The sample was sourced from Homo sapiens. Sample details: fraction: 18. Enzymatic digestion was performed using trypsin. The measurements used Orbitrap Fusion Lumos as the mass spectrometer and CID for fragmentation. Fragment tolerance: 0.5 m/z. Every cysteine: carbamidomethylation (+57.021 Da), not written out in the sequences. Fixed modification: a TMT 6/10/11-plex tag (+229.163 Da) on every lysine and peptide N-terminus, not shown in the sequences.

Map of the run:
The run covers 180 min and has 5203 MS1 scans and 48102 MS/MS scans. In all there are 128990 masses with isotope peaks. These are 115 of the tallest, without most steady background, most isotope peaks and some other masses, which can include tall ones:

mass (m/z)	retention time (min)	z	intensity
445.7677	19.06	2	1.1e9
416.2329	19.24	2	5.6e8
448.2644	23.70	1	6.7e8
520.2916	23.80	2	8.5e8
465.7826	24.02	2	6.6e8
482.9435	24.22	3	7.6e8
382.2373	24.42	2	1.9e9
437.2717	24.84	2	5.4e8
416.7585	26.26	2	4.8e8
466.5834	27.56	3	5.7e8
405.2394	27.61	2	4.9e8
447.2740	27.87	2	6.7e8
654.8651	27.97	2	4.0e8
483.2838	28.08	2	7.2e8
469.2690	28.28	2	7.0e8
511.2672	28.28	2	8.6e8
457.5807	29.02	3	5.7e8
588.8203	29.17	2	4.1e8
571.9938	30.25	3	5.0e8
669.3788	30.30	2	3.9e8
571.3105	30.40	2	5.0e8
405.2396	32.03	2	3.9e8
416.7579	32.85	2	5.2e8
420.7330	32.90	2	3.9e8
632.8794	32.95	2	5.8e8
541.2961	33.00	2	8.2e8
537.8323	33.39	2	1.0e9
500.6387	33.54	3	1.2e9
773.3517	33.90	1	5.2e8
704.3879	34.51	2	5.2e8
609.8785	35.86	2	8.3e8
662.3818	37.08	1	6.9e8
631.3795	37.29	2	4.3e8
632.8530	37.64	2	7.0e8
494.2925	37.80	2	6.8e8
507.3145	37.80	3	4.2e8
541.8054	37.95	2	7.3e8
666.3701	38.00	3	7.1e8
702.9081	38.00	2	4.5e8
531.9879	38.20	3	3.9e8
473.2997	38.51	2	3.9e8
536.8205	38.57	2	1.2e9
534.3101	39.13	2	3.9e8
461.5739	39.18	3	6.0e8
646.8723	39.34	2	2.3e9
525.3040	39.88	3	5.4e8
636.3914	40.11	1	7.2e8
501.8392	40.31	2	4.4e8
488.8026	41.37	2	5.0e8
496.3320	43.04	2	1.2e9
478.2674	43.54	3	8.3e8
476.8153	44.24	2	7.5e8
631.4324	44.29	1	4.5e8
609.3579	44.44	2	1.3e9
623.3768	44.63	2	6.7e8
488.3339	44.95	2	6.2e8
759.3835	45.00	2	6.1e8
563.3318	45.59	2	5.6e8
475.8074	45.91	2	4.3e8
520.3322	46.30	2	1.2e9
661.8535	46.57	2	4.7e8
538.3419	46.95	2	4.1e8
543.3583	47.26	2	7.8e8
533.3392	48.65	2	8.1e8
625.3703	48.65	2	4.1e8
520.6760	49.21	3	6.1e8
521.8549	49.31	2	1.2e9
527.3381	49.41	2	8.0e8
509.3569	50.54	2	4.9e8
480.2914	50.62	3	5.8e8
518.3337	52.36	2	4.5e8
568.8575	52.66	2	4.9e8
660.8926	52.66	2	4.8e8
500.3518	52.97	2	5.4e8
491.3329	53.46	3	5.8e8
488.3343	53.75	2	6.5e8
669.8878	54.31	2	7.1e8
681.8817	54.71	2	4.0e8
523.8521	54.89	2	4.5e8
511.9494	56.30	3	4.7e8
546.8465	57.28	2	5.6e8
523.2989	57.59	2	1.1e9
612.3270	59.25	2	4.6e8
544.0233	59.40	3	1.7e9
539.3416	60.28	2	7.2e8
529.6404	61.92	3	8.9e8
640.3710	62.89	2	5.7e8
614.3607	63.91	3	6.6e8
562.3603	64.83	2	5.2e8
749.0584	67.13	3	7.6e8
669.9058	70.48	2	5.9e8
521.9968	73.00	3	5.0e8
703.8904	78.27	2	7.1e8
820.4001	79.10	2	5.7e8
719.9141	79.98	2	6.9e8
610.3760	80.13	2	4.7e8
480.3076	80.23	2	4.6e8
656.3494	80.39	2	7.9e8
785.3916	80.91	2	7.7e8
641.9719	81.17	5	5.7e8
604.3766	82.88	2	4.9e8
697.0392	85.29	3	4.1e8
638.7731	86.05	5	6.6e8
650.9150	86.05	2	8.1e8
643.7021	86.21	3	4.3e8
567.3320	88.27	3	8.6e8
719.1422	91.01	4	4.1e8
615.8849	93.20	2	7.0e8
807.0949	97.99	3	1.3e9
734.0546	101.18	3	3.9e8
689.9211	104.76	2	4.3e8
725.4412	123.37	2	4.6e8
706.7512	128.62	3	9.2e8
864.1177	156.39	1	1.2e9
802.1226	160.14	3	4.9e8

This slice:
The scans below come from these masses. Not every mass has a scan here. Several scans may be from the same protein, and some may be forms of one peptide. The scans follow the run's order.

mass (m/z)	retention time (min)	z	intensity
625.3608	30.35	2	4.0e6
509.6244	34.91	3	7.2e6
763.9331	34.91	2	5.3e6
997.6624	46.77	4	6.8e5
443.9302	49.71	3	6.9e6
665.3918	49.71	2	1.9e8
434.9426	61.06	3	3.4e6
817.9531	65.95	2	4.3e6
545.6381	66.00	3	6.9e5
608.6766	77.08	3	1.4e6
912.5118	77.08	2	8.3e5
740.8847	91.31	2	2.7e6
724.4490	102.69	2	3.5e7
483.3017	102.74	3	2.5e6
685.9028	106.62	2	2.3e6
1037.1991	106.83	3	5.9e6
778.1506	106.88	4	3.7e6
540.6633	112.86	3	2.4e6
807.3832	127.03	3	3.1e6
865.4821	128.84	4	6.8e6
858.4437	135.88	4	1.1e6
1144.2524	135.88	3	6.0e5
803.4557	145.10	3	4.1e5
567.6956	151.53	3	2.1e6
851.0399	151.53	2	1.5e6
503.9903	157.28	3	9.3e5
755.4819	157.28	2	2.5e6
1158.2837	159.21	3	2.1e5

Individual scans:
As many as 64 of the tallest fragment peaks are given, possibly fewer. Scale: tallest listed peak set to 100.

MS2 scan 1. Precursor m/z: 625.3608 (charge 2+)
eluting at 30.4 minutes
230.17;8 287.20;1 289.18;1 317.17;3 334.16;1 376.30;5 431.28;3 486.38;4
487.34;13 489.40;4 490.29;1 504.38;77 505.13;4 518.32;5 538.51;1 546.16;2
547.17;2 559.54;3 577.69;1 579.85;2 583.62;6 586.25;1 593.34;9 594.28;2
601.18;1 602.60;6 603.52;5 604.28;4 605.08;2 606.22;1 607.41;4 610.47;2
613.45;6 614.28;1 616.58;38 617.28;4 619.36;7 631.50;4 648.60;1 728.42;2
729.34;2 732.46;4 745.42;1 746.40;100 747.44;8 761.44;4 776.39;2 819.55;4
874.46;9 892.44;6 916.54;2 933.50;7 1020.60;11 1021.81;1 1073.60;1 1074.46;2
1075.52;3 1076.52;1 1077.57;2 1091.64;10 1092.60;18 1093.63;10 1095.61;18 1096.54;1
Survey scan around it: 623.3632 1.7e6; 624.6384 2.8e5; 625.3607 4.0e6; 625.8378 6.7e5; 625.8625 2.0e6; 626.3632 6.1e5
Ranked matches:
1. SNSLDQK [0.99]
Annotated peaks:
b5: 746.40
y2: 504.38
precursor-H2O 2+: 616.58
y2-NH3: 487.34
b6: 874.46
b5 13C: 747.44
y3: 619.36
y6: 933.50
b4-H2O: 613.45
y1: 376.30
b3: 518.32
y2-H2O: 486.38
y4: 732.46
y5: 819.55
b4: 631.50
b1: 317.17
b2: 431.28
y6-NH3: 916.54

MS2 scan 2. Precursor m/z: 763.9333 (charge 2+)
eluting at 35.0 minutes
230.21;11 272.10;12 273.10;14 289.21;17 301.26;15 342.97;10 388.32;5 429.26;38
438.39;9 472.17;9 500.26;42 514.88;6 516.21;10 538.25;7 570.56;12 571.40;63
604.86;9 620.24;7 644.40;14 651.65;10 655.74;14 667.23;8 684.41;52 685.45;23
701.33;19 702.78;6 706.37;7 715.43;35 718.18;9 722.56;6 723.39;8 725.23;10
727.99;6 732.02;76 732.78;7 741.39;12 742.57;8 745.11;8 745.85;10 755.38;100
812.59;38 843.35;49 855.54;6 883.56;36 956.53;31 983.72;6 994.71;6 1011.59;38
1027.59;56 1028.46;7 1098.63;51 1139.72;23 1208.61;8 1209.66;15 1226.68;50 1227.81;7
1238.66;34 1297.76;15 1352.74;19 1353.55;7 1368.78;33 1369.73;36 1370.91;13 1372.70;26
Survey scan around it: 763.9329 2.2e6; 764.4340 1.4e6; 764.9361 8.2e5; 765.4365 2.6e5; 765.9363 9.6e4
Ranked matches:
1. AQAALQAQQVNR [0.99]
Annotated peaks:
precursor-H2O 2+: 755.38
b4: 571.40
y9: 1027.59
b5: 684.41
y10: 1098.63
y11: 1226.68
y7: 843.35
b3: 500.26
b8: 1011.59
b2: 429.26
b6: 812.59
b7: 883.56
y6: 715.43
b10: 1238.66
y8: 956.53
b9: 1139.72
b5 13C: 685.45
b11: 1352.74
y2: 289.21
b1: 301.26
y11-NH3: 1209.66
a1: 273.10
y5: 644.40
y2-NH3: 272.10
y4: 516.21
y11-H2O: 1208.61
y11 13C: 1227.81
y9 13C: 1028.46
b11 13C: 1353.55
a8: 983.72
b8-NH3: 994.71
a7: 855.54
y3: 388.32

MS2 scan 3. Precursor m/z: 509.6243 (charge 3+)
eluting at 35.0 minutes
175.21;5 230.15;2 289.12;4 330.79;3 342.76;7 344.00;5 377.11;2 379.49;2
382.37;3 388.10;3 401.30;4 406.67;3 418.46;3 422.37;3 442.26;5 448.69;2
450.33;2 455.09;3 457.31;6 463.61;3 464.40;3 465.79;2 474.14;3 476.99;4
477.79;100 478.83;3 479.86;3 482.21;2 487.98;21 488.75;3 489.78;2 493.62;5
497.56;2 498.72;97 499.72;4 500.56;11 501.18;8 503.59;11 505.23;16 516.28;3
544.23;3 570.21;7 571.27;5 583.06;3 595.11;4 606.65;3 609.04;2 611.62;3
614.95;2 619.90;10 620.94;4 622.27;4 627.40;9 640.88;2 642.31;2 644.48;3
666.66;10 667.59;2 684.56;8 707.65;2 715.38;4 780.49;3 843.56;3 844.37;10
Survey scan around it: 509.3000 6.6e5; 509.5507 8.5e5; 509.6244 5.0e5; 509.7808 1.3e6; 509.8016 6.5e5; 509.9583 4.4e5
Same neutral mass as scan 2, in a different charge state and at about the same time. The peaks in common include that scan's b3, b5, y2, y4, y5, y6 and y7.
Ranked matches:
1. AQAALQAQQVNR [0.99]
Annotated peaks:
b3: 500.56
b5-H2O: 666.66
b10 2+: 619.90
y5-NH3: 627.40
b5: 684.56
y1: 175.21
y6: 715.38
y2: 289.12
y5: 644.48
y7 2+: 422.37
y4: 516.28
y7: 843.56
b5-H2O 13C: 667.59

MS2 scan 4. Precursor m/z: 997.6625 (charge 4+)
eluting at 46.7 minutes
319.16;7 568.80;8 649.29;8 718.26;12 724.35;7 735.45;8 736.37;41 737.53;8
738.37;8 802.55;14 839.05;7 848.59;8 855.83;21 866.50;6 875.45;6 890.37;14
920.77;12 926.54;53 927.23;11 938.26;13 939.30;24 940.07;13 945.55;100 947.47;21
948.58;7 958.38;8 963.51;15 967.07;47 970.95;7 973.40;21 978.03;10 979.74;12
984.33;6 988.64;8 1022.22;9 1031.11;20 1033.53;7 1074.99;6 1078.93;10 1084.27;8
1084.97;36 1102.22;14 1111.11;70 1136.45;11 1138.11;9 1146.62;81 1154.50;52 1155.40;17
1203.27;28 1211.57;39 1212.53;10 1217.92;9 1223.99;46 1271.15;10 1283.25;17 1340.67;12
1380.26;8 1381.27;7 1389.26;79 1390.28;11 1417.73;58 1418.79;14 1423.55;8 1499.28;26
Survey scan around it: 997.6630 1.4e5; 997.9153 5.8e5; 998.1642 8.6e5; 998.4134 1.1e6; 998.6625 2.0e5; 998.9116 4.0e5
Ranked matches:
1. VCCSPGTYGPDCLACQGGSQRPCSGNGHCSGDGSR [0.99]
Annotated peaks:
y27 3+: 945.55
y22 2+: 1146.62
y26 2+: 1389.26
y21 2+: 1111.11
y27 2+: 1417.73
y26 3+: 926.54
b8: 1154.50
y19 2+: 967.07
b32 3+: 1223.99
b4: 736.37
b9: 1211.57
y31 3+: 1084.97
y23 2+: 1203.27
y28 2+: 1499.28
b7-H2O: 973.40
y24 3+: 855.83
y20 2+: 1031.11
b8 13C: 1155.40
y24 2+: 1283.25
a7: 963.51
y15 2+ or y23 3+: 802.55
b6: 890.37
y18 2+: 938.26
y25 2+: 1340.67
b4-H2O: 718.26
b8-H2O: 1136.45
b9 13C: 1212.53
b21 2+: 1271.15
b28 3+: 1084.27
y7: 738.37
y26-H2O 2+: 1380.26
b11: 1423.55
b3: 649.29
b4 13C: 737.53
y3: 319.16
y29 3+: 1033.53
y14 2+: 724.35
y8: 875.45
y16 2+: 866.50

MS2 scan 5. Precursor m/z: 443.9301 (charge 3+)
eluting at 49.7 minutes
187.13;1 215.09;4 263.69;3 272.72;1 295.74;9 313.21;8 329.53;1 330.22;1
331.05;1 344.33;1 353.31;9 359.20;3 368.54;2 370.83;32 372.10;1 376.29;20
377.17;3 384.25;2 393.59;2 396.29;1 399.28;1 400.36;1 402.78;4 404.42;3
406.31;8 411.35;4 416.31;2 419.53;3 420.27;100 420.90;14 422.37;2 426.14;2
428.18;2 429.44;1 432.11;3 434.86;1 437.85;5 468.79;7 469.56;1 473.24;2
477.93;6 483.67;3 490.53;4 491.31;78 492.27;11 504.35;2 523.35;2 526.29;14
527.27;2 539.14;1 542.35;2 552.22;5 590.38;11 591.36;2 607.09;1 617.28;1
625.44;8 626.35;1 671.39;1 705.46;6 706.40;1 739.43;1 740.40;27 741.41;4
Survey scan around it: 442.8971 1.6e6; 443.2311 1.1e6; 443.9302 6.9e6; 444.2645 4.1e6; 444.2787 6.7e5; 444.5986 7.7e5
Ranked matches:
1. APQVDVDK [0.99]
Annotated peaks:
b6 2+: 420.27
y2: 491.31
b5 2+: 370.83
b5: 740.40
y1: 376.29
b3: 526.29
y2 13C: 492.27
y3: 590.38
y4 2+: 353.31
y3 2+: 295.74
b4: 625.44
b4 2+: 313.21
b7-H2O 2+: 468.79
y4: 705.46
b7 2+: 477.93
b5 13C: 741.41
y5 2+: 402.78
y1 13C: 377.17
b3 13C: 527.27
y3 13C: 591.36
b4 13C: 626.35
y4 13C: 706.40

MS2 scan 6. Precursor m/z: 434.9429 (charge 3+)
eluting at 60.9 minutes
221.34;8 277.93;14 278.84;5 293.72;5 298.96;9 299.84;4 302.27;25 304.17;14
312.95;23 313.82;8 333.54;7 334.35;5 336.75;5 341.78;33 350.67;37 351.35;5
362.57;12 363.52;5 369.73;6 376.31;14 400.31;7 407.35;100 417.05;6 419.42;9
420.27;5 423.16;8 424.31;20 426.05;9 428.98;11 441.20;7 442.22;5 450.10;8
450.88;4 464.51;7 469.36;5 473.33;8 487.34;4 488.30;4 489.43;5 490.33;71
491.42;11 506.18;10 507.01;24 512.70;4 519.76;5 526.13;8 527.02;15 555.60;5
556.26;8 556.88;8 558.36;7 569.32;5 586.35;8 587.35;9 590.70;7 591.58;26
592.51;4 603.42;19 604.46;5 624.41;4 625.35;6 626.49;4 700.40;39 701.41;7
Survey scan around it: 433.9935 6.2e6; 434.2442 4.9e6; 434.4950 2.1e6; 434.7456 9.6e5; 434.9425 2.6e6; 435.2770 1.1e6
Ranked matches:
1. YPPINLK [0.40]
2. EVEILNK [0.35]
3. AAQSLLNK [0.15]
Annotated peaks (top candidate):
y5 2+: 407.35
b2: 490.33
b4: 700.40
b4 2+: 350.67
b4-H2O 2+: 341.78
y3 2+: 302.27
y3: 603.42
y1: 376.31
b2 13C: 491.42
precursor-H2O 3+: 428.98
b3: 587.35
y3-NH3: 586.35
b4 13C: 701.41
b3-H2O: 569.32
y2: 489.43
y3 13C: 604.46

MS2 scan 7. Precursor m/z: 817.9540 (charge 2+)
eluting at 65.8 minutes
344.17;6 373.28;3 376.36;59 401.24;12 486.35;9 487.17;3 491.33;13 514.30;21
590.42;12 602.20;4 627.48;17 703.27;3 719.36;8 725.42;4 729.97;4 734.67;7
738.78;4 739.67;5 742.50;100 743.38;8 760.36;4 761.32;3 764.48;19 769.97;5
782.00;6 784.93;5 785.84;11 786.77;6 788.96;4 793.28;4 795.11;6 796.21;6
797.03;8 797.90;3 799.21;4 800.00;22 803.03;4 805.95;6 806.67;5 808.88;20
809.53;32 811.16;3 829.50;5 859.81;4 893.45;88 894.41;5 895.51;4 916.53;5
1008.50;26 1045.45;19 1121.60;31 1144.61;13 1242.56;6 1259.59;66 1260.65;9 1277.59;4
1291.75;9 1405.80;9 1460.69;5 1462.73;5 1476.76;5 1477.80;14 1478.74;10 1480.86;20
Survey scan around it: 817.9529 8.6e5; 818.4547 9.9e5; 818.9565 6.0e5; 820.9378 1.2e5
Ranked matches:
1. NGILDSSEVDK [0.99]
Annotated peaks:
b5: 742.50
y6: 893.45
b10: 1259.59
y1: 376.36
y8: 1121.60
y7: 1008.50
b3: 514.30
precursor-H2O 2+: 808.88
b8: 1045.45
b4: 627.48
y2: 491.33
b9: 1144.61
y3: 590.42
b2: 401.24
y10: 1291.75
b10 13C: 1260.65
a3: 486.35
b5 13C: 743.38
y4: 719.36
b1: 344.17
b10-NH3: 1242.56
b7: 916.53
y6 13C: 894.41
b6: 829.50
b5-NH3: 725.42
a2: 373.28

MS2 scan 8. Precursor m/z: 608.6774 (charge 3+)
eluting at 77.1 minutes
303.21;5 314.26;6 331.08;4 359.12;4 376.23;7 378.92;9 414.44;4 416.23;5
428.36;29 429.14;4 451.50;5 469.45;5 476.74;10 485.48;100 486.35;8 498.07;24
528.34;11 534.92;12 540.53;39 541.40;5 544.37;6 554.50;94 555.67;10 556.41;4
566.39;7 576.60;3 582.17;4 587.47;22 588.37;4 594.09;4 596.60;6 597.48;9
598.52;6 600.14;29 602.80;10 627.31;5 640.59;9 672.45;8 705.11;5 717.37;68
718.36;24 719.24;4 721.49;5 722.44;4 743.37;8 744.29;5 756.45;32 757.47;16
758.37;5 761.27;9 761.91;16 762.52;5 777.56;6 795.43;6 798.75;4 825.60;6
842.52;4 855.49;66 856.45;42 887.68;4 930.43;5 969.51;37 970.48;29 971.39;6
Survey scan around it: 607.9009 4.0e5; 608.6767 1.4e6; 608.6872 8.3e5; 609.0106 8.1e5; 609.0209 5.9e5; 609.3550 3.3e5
Ranked matches:
1. QLGVEVPEAQQLQR [0.99]
Annotated peaks:
y8 2+: 485.48
b6: 855.49
b6 13C: 856.45
y8: 969.51
b5: 756.45
y8 13C: 970.48
b12 2+: 761.91
b5 13C: 757.47
y9 2+: 534.92
b3: 528.34
precursor-H2O 3+: 602.80
b5 2+: 378.92
y6: 743.37
y5: 672.45
y4: 544.37
y2: 303.21
b4: 627.31
y3: 416.23

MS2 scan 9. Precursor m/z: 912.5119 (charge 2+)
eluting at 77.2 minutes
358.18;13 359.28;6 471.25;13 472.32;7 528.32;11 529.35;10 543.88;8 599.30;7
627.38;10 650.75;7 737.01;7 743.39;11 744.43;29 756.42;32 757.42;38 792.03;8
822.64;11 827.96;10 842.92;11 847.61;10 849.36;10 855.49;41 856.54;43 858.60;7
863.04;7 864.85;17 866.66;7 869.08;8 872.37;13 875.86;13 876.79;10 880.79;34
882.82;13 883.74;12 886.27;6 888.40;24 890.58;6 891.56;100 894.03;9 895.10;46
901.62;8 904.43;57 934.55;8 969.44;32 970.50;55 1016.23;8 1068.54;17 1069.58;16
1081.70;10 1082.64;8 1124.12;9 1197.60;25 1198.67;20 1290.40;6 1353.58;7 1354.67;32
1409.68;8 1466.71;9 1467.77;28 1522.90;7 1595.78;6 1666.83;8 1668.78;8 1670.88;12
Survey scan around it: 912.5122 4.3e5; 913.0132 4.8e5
Same neutral mass as scan 8, at another charge and at about the same time. Recurring here: scan 8's b3, b4, b5, b6, y6 and y8.
Ranked matches:
1. QLGVEVPEAQQLQR [0.99]
Annotated peaks:
precursor-NH3 2+: 904.43
b6: 855.49
b5: 756.42
y8: 969.44
y10: 1197.60
y10 13C: 1198.67
y9: 1068.54
b2: 471.25
b1: 358.18
y7: 872.37
y6: 743.39
b3: 528.32
b8: 1081.70
b4: 627.38
y13: 1466.71
b8 13C: 1082.64
b7-H2O: 934.55
y12: 1353.58

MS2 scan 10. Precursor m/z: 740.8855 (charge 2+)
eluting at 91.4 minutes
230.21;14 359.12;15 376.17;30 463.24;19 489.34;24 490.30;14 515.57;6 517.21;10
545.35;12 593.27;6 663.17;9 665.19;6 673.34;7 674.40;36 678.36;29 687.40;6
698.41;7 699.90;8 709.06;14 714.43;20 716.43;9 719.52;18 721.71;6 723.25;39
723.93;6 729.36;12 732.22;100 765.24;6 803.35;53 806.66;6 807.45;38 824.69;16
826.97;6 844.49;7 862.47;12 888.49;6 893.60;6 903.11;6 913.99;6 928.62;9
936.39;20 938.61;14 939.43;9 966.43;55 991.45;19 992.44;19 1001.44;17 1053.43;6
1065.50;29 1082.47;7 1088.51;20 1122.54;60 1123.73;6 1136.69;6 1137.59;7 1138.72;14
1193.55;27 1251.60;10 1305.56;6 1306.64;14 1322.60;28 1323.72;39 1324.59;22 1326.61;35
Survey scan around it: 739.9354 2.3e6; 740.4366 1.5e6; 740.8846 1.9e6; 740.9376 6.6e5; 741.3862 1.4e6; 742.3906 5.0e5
Ranked matches:
1. EWEEYVQIR [0.99]
Annotated peaks:
precursor-H2O 2+: 732.22
y8: 1122.54
b5: 966.43
b4: 803.35
y6: 807.45
b3: 674.40
b6: 1065.50
y5: 678.36
b7: 1193.55
y7: 936.39
b1: 359.12
b8: 1306.64
b2: 545.35
a2: 517.21
y8 13C: 1123.73

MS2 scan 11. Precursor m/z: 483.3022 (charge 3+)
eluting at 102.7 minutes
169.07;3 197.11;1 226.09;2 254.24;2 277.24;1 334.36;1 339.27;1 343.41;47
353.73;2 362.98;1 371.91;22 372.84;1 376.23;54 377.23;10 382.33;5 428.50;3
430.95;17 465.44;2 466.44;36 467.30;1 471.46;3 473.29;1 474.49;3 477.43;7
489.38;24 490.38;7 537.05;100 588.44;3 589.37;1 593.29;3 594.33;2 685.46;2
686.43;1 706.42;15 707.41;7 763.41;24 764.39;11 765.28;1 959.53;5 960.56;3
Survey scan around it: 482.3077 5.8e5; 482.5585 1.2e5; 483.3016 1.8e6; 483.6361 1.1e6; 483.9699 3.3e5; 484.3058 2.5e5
Ranked matches:
1. DTFLGPVLK [0.99]
Annotated peaks:
b8 2+: 537.05
y1: 376.23
y4 2+: 343.41
b5: 763.41
y2: 489.38
y5 2+: 371.91
b6 2+: 430.95
b4: 706.42
b5 13C: 764.39
y1 13C: 377.23
b4 13C: 707.41
precursor-H2O 3+: 477.43
y2 13C: 490.38
b5 2+: 382.33
b7: 959.53
b7 13C: 960.56
y6 2+: 428.50
b3: 593.29
y3: 588.44
y4: 685.46
y3 13C: 589.37

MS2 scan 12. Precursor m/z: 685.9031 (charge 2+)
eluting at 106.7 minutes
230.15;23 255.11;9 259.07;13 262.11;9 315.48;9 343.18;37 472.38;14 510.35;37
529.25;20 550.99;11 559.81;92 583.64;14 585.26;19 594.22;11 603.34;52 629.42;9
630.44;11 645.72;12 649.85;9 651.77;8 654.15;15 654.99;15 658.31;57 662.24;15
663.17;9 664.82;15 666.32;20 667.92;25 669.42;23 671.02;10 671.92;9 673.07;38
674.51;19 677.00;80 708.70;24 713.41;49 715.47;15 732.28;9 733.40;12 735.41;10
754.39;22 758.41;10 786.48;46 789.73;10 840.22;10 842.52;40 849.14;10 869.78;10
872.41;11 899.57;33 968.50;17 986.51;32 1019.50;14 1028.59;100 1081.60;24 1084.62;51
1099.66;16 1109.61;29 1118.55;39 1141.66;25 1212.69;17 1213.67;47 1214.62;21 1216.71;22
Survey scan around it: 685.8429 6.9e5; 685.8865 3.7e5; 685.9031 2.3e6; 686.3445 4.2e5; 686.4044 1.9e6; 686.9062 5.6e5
Ranked matches:
1. LWEGAISIPR [0.99]
Annotated peaks:
y9: 1028.59
precursor-H2O 2+: 677.00
b3: 658.31
y7: 713.41
b5: 786.48
y8: 842.52
b1: 343.18
b6: 899.57
b7: 986.51
b8-H2O: 1081.60
b2: 529.25
y5: 585.26
b7-H2O: 968.50
b8: 1099.66
b4: 715.47
y4: 472.38
a3: 630.44
a5: 758.41
y2-NH3: 255.11

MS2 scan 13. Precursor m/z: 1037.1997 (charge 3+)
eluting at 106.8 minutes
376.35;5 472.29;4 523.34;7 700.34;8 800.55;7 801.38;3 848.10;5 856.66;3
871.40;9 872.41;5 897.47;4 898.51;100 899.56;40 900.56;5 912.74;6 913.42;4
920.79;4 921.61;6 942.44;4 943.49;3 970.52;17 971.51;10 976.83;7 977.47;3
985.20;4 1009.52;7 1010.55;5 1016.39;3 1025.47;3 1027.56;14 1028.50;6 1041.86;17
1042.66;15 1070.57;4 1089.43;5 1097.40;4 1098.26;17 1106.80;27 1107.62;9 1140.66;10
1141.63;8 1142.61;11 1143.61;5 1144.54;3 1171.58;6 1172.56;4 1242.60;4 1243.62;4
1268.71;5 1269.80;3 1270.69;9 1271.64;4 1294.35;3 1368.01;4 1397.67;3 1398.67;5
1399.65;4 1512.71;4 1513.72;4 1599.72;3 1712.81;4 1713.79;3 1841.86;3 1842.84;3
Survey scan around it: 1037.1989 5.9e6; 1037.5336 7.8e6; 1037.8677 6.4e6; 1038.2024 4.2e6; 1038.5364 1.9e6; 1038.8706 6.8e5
Ranked matches:
1. IEGGNGNVATQQNSLEQLEPDYFK [0.99]
Annotated peaks:
y5: 898.51
y5 13C: 899.56
b19 2+: 1106.80
b18 2+: 1041.86
b8: 970.52
y6: 1027.56
b10: 1142.61
y7: 1140.66
b8 13C: 971.51
b11: 1270.69
b7: 871.40
b5 or b12 2+: 700.34
y7 13C: 1141.63
y6-H2O: 1009.52
b14 2+: 800.55
y2: 523.34
y6 13C: 1028.50
b16 2+: 921.61
b12: 1398.67
y1: 376.35
b10 13C: 1143.61
b7 13C: 872.41
y8: 1268.71
y16 2+: 1070.57
b12 13C: 1399.65
b13: 1512.71
b15: 1712.81
b11 13C: 1271.64
b2: 472.29
b13 13C: 1513.72
y9: 1397.67
y12 2+: 856.66
b14: 1599.72
b22 2+: 1294.35
y8 13C: 1269.80
b16 13C: 1842.84
b16: 1841.86
b15 13C: 1713.79

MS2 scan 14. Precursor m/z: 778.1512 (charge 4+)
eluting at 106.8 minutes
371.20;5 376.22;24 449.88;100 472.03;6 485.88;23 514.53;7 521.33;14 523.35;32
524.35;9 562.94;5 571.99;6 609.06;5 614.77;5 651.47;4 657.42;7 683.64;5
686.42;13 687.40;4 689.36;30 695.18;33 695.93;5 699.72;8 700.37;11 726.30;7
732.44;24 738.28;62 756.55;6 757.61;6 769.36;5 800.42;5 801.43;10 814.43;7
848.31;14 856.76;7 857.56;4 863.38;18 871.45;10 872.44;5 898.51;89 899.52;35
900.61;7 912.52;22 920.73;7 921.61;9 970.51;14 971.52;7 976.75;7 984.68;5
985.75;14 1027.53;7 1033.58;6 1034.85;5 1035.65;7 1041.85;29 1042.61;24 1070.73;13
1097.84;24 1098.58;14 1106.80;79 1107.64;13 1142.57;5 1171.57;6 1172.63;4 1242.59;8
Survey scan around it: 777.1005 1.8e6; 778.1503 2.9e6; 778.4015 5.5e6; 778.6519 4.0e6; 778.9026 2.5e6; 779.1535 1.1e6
Same neutral mass as scan 13, in a different charge state and at about the same time. Recurring here: scan 13's b16 2+, b18 2+, b19 2+, y1, y2, y5, y6 and y16 2+.
Ranked matches:
1. IEGGNGNVATQQNSLEQLEPDYFK [0.99]
Annotated peaks:
y5 2+: 449.88
y5: 898.51
b19 2+: 1106.80
y5 13C: 899.52
y2: 523.35
b18 2+: 1041.85
y1: 376.22
b19-H2O 2+: 1097.84
b8 2+: 485.88
b16-H2O 2+: 912.52
b8: 970.51
b17 2+: 985.75
b9 2+: 521.33
y16 2+: 1070.73
y3: 686.42
b5: 700.37
b7: 871.45
y4: 801.43
y2 13C: 524.35
b16 2+: 921.61
b12 2+ or y9 2+: 699.72
y6: 1027.53
b8 13C: 971.52
y14 2+: 984.68
b10: 1142.57
b7 13C: 872.44
b14 2+: 800.42
y3 13C: 687.40

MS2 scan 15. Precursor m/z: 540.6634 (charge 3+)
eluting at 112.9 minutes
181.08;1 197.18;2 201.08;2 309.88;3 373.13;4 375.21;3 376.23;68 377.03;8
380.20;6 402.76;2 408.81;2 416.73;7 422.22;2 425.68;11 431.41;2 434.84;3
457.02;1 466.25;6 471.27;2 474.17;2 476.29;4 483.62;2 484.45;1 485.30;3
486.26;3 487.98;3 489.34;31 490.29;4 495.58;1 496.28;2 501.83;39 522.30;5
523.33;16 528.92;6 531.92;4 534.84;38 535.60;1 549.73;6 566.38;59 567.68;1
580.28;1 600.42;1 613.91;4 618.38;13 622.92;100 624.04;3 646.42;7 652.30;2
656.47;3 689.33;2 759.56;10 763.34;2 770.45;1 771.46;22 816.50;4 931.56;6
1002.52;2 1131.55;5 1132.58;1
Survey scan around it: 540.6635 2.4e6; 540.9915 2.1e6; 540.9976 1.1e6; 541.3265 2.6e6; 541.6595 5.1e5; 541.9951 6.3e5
Ranked matches:
1. AVFVLGDAELK [0.99]
Annotated peaks:
b10 2+: 622.92
y1: 376.23
b9 2+: 566.38
b8 2+: 501.83
precursor-H2O 3+: 534.84
y2: 489.34
y3: 618.38
b5: 759.56
y1 13C: 377.03
b4: 646.42
b5 2+: 380.20
b7: 931.56
b7 2+: 466.25
b9: 1131.55
b10-H2O 2+: 613.91
y2 13C: 490.29
b6: 816.50
y7 2+: 487.98
y3 2+: 309.88
y4: 689.33
y2-H2O: 471.27
b8: 1002.52
b9 13C: 1132.58

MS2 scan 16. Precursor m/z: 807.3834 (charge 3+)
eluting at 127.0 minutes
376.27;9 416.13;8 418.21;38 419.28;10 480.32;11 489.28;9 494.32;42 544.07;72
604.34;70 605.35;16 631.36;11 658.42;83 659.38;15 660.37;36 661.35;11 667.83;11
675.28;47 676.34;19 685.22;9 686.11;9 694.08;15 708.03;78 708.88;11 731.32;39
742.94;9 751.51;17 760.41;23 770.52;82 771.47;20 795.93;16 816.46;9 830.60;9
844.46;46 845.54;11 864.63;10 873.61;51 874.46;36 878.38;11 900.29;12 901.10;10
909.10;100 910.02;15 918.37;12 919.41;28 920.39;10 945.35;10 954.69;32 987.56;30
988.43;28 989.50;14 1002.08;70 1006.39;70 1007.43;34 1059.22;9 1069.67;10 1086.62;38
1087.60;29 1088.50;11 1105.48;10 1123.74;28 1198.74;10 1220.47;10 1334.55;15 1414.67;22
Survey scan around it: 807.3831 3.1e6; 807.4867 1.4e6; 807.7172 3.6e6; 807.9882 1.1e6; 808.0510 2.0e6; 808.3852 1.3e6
Ranked matches:
1. CGALENLVNDVSDEAWNER [0.99]
Annotated peaks:
b15 2+: 909.10
b10 2+: 658.42
b11 2+: 708.03
y4: 604.34
y8: 1006.39
b16 2+: 1002.08
b14 2+: 873.61
y5: 675.28
y3: 418.21
b8: 1086.62
y8 13C: 1007.43
b7 or y17 2+: 987.56
b8 13C: 1087.60
y7: 919.41
b18 2+: 1123.74
b5: 760.41
b11: 1414.67
y5 13C: 676.34
b12 2+: 751.51
y4 13C: 605.35
y11: 1334.55
y11 2+: 667.83
b4: 631.36
b8-NH3: 1069.67
y9: 1105.48
b14-H2O 2+: 864.63
y7 13C: 920.39
y10: 1220.47
b17 2+: 1059.22

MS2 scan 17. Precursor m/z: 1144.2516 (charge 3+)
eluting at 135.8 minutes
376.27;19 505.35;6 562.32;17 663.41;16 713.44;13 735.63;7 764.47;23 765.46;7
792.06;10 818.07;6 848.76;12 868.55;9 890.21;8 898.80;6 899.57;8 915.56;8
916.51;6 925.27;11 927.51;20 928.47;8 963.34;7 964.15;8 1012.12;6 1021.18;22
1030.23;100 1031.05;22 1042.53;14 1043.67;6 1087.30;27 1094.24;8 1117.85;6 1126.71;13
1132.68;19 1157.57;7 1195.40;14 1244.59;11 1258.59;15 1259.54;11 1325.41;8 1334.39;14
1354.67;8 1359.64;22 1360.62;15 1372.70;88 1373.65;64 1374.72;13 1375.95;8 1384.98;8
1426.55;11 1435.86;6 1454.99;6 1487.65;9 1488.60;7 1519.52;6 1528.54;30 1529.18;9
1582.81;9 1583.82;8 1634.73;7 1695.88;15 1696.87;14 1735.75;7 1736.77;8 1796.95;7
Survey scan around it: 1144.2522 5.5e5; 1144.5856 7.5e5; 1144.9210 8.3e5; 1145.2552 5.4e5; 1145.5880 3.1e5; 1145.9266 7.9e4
Ranked matches:
1. ALWLSDNQSQPLLTFQTDTDYTTGEK [0.99]
Annotated peaks:
y16 2+: 1030.23
b10: 1372.70
b10 13C: 1373.65
b25 2+: 1528.54
b17 2+: 1087.30
y5: 764.47
y16-H2O 2+: 1021.18
y10: 1359.64
y6: 927.51
y1: 376.27
y3: 562.32
y4: 663.41
b13: 1695.88
y10 13C: 1360.62
y9: 1258.59
y7: 1042.53
b19 2+: 1195.40
b21 2+: 1334.39
b13 13C: 1696.87
b4: 713.44
b13 2+: 848.76
b9: 1244.59
y9 13C: 1259.54
y14 2+: 925.27
b12 2+: 792.06
y13 2+: 868.55
y11: 1487.65
b12: 1582.81
b14-H2O 2+: 890.21
y17 2+: 1094.24
y6 13C: 928.47
b21-H2O 2+: 1325.41
y13 13C: 1736.77
b12 13C: 1583.82
b10-H2O: 1354.67
b6: 915.56
b22 2+: 1384.98
b8: 1157.57
y12: 1634.73
y13: 1735.75
y11 13C: 1488.60
y5 13C: 765.46
b14: 1796.95
y7 13C: 1043.67
y2: 505.35
y12 2+: 818.07

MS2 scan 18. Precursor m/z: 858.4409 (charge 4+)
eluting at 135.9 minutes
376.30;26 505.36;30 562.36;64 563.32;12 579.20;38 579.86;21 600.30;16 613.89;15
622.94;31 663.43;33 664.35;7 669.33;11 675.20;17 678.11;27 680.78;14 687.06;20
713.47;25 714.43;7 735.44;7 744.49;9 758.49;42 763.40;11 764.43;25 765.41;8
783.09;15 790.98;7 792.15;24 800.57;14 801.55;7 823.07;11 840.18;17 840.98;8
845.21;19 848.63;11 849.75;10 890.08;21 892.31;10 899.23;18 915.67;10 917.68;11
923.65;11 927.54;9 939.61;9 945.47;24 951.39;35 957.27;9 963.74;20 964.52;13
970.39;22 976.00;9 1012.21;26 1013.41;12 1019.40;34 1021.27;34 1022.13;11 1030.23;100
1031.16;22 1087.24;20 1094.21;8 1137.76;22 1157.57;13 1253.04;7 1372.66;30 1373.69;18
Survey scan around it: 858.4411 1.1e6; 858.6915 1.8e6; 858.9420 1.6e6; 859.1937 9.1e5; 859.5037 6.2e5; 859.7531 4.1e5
Same neutral mass as scan 17, in a different charge state and at about the same time. Recurring here: that scan's y1, y2, y3, y4, y5, y6, y16 2+ and y17 2+.
Ranked matches:
1. ALWLSDNQSQPLLTFQTDTDYTTGEK [0.99]
Annotated peaks:
y16 2+: 1030.23
y3: 562.36
y16-H2O 2+: 1021.27
y4: 663.43
b9 2+: 622.94
b10: 1372.66
y2: 505.36
y1: 376.30
y5: 764.43
b4: 713.47
y18 2+: 1137.76
b14-H2O 2+: 890.08
b15-H2O 2+: 963.74
b17 2+: 1087.24
b14 2+: 899.23
b10 13C: 1373.69
b3: 600.30
b5: 800.57
b8: 1157.57
y3 13C: 563.32
b13 2+: 848.63
y6: 927.54
y11 2+: 744.49
y17 2+: 1094.21
y5 13C: 765.41
b20 2+: 1253.04
y4 13C: 664.35
b4 13C: 714.43
b5 13C: 801.55

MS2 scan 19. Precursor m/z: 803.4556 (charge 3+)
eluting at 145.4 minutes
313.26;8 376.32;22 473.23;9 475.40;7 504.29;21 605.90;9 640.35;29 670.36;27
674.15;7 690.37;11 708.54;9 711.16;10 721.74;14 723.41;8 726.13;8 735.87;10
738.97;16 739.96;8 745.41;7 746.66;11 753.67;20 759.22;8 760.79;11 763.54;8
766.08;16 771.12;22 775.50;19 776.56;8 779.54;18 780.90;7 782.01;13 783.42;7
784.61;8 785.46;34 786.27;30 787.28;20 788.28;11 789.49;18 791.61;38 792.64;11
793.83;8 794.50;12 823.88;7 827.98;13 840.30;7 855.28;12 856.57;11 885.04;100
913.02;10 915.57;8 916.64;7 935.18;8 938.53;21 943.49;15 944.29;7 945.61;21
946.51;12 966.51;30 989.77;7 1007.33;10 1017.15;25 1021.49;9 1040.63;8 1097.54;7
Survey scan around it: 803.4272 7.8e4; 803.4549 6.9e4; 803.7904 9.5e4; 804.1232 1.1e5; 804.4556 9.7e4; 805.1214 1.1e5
Ranked matches:
1. LEVVGLEGAIEMGQIYTK [0.90]
Annotated peaks:
b15 2+: 885.04
b16 2+: 966.51
y3: 640.35
b4 or b11 2+: 670.36
b17 2+: 1017.15
y1: 376.32
y6: 938.53
b12 2+: 735.87
b10 2+: 605.90
b9: 1097.54

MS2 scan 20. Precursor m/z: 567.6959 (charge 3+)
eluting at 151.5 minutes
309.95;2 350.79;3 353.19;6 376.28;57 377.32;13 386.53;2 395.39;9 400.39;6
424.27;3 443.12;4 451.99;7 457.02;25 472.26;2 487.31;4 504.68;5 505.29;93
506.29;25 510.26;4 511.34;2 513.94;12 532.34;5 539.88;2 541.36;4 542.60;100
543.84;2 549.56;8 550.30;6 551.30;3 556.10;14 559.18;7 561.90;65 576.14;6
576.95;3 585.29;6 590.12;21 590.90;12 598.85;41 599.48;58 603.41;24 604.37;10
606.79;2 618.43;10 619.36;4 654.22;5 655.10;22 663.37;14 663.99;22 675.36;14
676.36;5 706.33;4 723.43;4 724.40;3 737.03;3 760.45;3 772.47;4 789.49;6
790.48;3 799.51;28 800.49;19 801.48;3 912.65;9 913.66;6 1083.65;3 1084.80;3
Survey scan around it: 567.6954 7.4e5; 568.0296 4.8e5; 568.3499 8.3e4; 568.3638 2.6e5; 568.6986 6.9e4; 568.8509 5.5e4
Ranked matches:
1. FLIPVLNGLEK [0.99]
Annotated peaks:
b8 2+: 542.60
y2: 505.29
precursor-H2O 3+: 561.90
y1: 376.28
b9 2+: 598.85
b5: 799.51
y2 13C: 506.29
b6 2+: 457.02
b3: 603.41
b9-H2O 2+: 590.12
y4: 675.36
b10 2+ or y10 2+: 663.37
b7 2+: 513.94
y3: 618.43
b3 13C: 604.37
b6: 912.65
y5 2+: 395.39
y6 2+: 451.99
y5: 789.49
b6 13C: 913.66
b5 2+: 400.39
y4 13C: 676.36
y5-NH3: 772.47
y3 13C: 619.36
y2-H2O: 487.31
b8: 1083.65
y5 13C: 790.48
b2-H2O: 472.26

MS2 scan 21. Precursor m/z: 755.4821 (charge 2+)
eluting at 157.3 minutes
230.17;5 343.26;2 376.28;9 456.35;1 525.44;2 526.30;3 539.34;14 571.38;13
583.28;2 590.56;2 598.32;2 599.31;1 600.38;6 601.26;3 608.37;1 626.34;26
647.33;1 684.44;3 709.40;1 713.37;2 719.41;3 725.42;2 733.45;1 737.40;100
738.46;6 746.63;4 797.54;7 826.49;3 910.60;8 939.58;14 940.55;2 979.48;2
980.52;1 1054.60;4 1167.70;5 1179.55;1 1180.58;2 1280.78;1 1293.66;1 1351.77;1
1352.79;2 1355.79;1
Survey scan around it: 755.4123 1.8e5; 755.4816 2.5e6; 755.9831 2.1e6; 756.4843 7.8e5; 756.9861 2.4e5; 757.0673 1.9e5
Ranked matches:
1. ILDLLIPLTNR [0.99]
Annotated peaks:
y8: 939.58
b3: 571.38
b6: 910.60
b5: 797.54
y5: 600.38
y10: 1167.70
precursor-H2O 2+: 746.63
y9: 1054.60
b4: 684.44
y7: 826.49
y5 13C: 601.26
y6: 713.37
y5-NH3: 583.28
b1: 343.26
y8 13C: 940.55
b2: 456.35

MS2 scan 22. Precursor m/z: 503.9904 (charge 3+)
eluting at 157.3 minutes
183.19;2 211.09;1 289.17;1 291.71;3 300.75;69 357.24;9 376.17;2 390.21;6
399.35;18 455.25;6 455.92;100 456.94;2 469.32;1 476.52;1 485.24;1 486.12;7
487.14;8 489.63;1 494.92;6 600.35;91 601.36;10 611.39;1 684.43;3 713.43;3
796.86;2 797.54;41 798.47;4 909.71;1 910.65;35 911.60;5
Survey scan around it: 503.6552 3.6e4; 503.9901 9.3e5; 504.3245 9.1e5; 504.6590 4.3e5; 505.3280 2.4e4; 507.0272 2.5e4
The same neutral mass as scan 21, in a different charge state and at about the same time. The peaks in common include that scan's b4, b5, b6, y5 and y6.
Ranked matches:
1. ILDLLIPLTNR [0.99]
Annotated peaks:
b6 2+: 455.92
y5: 600.35
y5 2+: 300.75
b5: 797.54
b6: 910.65
b5 2+: 399.35
y5 13C: 601.36
y6 2+: 357.24
y3: 390.21
b6 13C: 911.60
b5 13C: 798.47
b4: 684.43
y6: 713.43
y5-H2O 2+: 291.71
y2: 289.17

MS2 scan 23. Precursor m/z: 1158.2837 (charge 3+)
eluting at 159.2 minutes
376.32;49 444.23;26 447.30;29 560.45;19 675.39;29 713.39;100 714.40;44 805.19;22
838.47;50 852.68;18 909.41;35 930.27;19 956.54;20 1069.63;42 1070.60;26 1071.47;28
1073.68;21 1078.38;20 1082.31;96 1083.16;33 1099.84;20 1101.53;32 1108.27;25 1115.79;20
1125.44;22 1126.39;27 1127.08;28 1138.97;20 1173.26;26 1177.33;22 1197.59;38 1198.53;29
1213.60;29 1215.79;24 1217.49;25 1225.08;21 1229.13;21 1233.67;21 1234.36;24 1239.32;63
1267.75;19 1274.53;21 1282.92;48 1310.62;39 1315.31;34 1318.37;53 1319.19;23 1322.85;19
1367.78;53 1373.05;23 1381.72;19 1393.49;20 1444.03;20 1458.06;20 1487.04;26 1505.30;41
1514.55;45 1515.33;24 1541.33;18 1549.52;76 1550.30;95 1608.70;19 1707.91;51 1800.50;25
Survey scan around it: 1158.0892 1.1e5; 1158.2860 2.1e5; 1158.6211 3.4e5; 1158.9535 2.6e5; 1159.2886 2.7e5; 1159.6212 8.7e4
Ranked matches:
1. TLPGDPGSPTDVQLVTQQVIQCAYDIAK [0.90]
Annotated peaks:
b5: 713.39
b19 2+: 1082.31
b27 2+: 1549.52
b23 2+: 1318.37
y5: 838.47
y1: 376.32
b22 2+: 1282.92
b5 13C: 714.40
y7: 1069.63
y9: 1310.62
y8: 1197.59
y6: 909.41
y8 13C: 1198.53
y2: 447.30
y4: 675.39
y7 13C: 1070.60
b2: 444.23
b20 2+: 1138.97
b11: 1267.75
y3: 560.45

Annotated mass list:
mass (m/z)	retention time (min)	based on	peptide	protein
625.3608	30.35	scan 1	SNSLDQK	KIF1B
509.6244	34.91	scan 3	AQAALQAQQVNR	TAF6
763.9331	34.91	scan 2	AQAALQAQQVNR	TAF6
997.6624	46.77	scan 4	VCCSPGTYGPDCLACQGGSQRPCSGNGHCSGDGSR	CRELD2
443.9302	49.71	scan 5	APQVDVDK	GARS1
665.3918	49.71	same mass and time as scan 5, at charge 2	APQVDVDK	GARS1
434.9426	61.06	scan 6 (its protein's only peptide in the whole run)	YPPINLK (only a guess)	COL6A6, if the peptide is right (rests on one peptide)
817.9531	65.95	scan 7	NGILDSSEVDK	DGKA
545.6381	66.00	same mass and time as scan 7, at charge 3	NGILDSSEVDK	DGKA
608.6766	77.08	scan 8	QLGVEVPEAQQLQR	KDM5C
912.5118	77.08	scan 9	QLGVEVPEAQQLQR	KDM5C
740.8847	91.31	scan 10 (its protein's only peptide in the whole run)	EWEEYVQIR	SETD3 (rests on one peptide)
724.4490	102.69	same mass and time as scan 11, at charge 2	DTFLGPVLK	NOC2L
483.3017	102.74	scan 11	DTFLGPVLK	NOC2L
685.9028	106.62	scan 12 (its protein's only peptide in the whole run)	LWEGAISIPR	TRIM14 (rests on one peptide)
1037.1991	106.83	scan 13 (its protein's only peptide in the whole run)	IEGGNGNVATQQNSLEQLEPDYFK	EBAG9 (rests on one peptide)
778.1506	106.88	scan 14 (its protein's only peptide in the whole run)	IEGGNGNVATQQNSLEQLEPDYFK	EBAG9 (rests on one peptide)
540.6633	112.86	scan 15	AVFVLGDAELK	MED12
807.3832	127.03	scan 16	CGALENLVNDVSDEAWNER	LRRC1
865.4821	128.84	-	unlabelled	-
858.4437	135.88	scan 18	ALWLSDNQSQPLLTFQTDTDYTTGEK	LRRC1
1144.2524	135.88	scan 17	ALWLSDNQSQPLLTFQTDTDYTTGEK	LRRC1
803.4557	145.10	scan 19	LEVVGLEGAIEMGQIYTK	DGKA
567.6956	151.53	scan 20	FLIPVLNGLEK	SYMPK
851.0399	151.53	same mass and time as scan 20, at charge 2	FLIPVLNGLEK	SYMPK
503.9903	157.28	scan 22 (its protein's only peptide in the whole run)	ILDLLIPLTNR	ASB3 (rests on one peptide)
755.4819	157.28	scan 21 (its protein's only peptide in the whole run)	ILDLLIPLTNR	ASB3 (rests on one peptide)
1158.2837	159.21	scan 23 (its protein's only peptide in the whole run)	TLPGDPGSPTDVQLVTQQVIQCAYDIAK	GIT2 (rests on one peptide)

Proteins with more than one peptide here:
- Scans 7 and 19: 2 peptides of Diacylglycerol kinase alpha (DGKA, P23743). These scans cover residues 127-137 and 654-671 of its 735 residues.
- Scans 16, 17 and 18: 2 peptides of Leucine-rich repeat-containing protein 1 (LRRC1, Q9BTT6). These scans cover residues 384-409 and 432-450 of its 524 residues.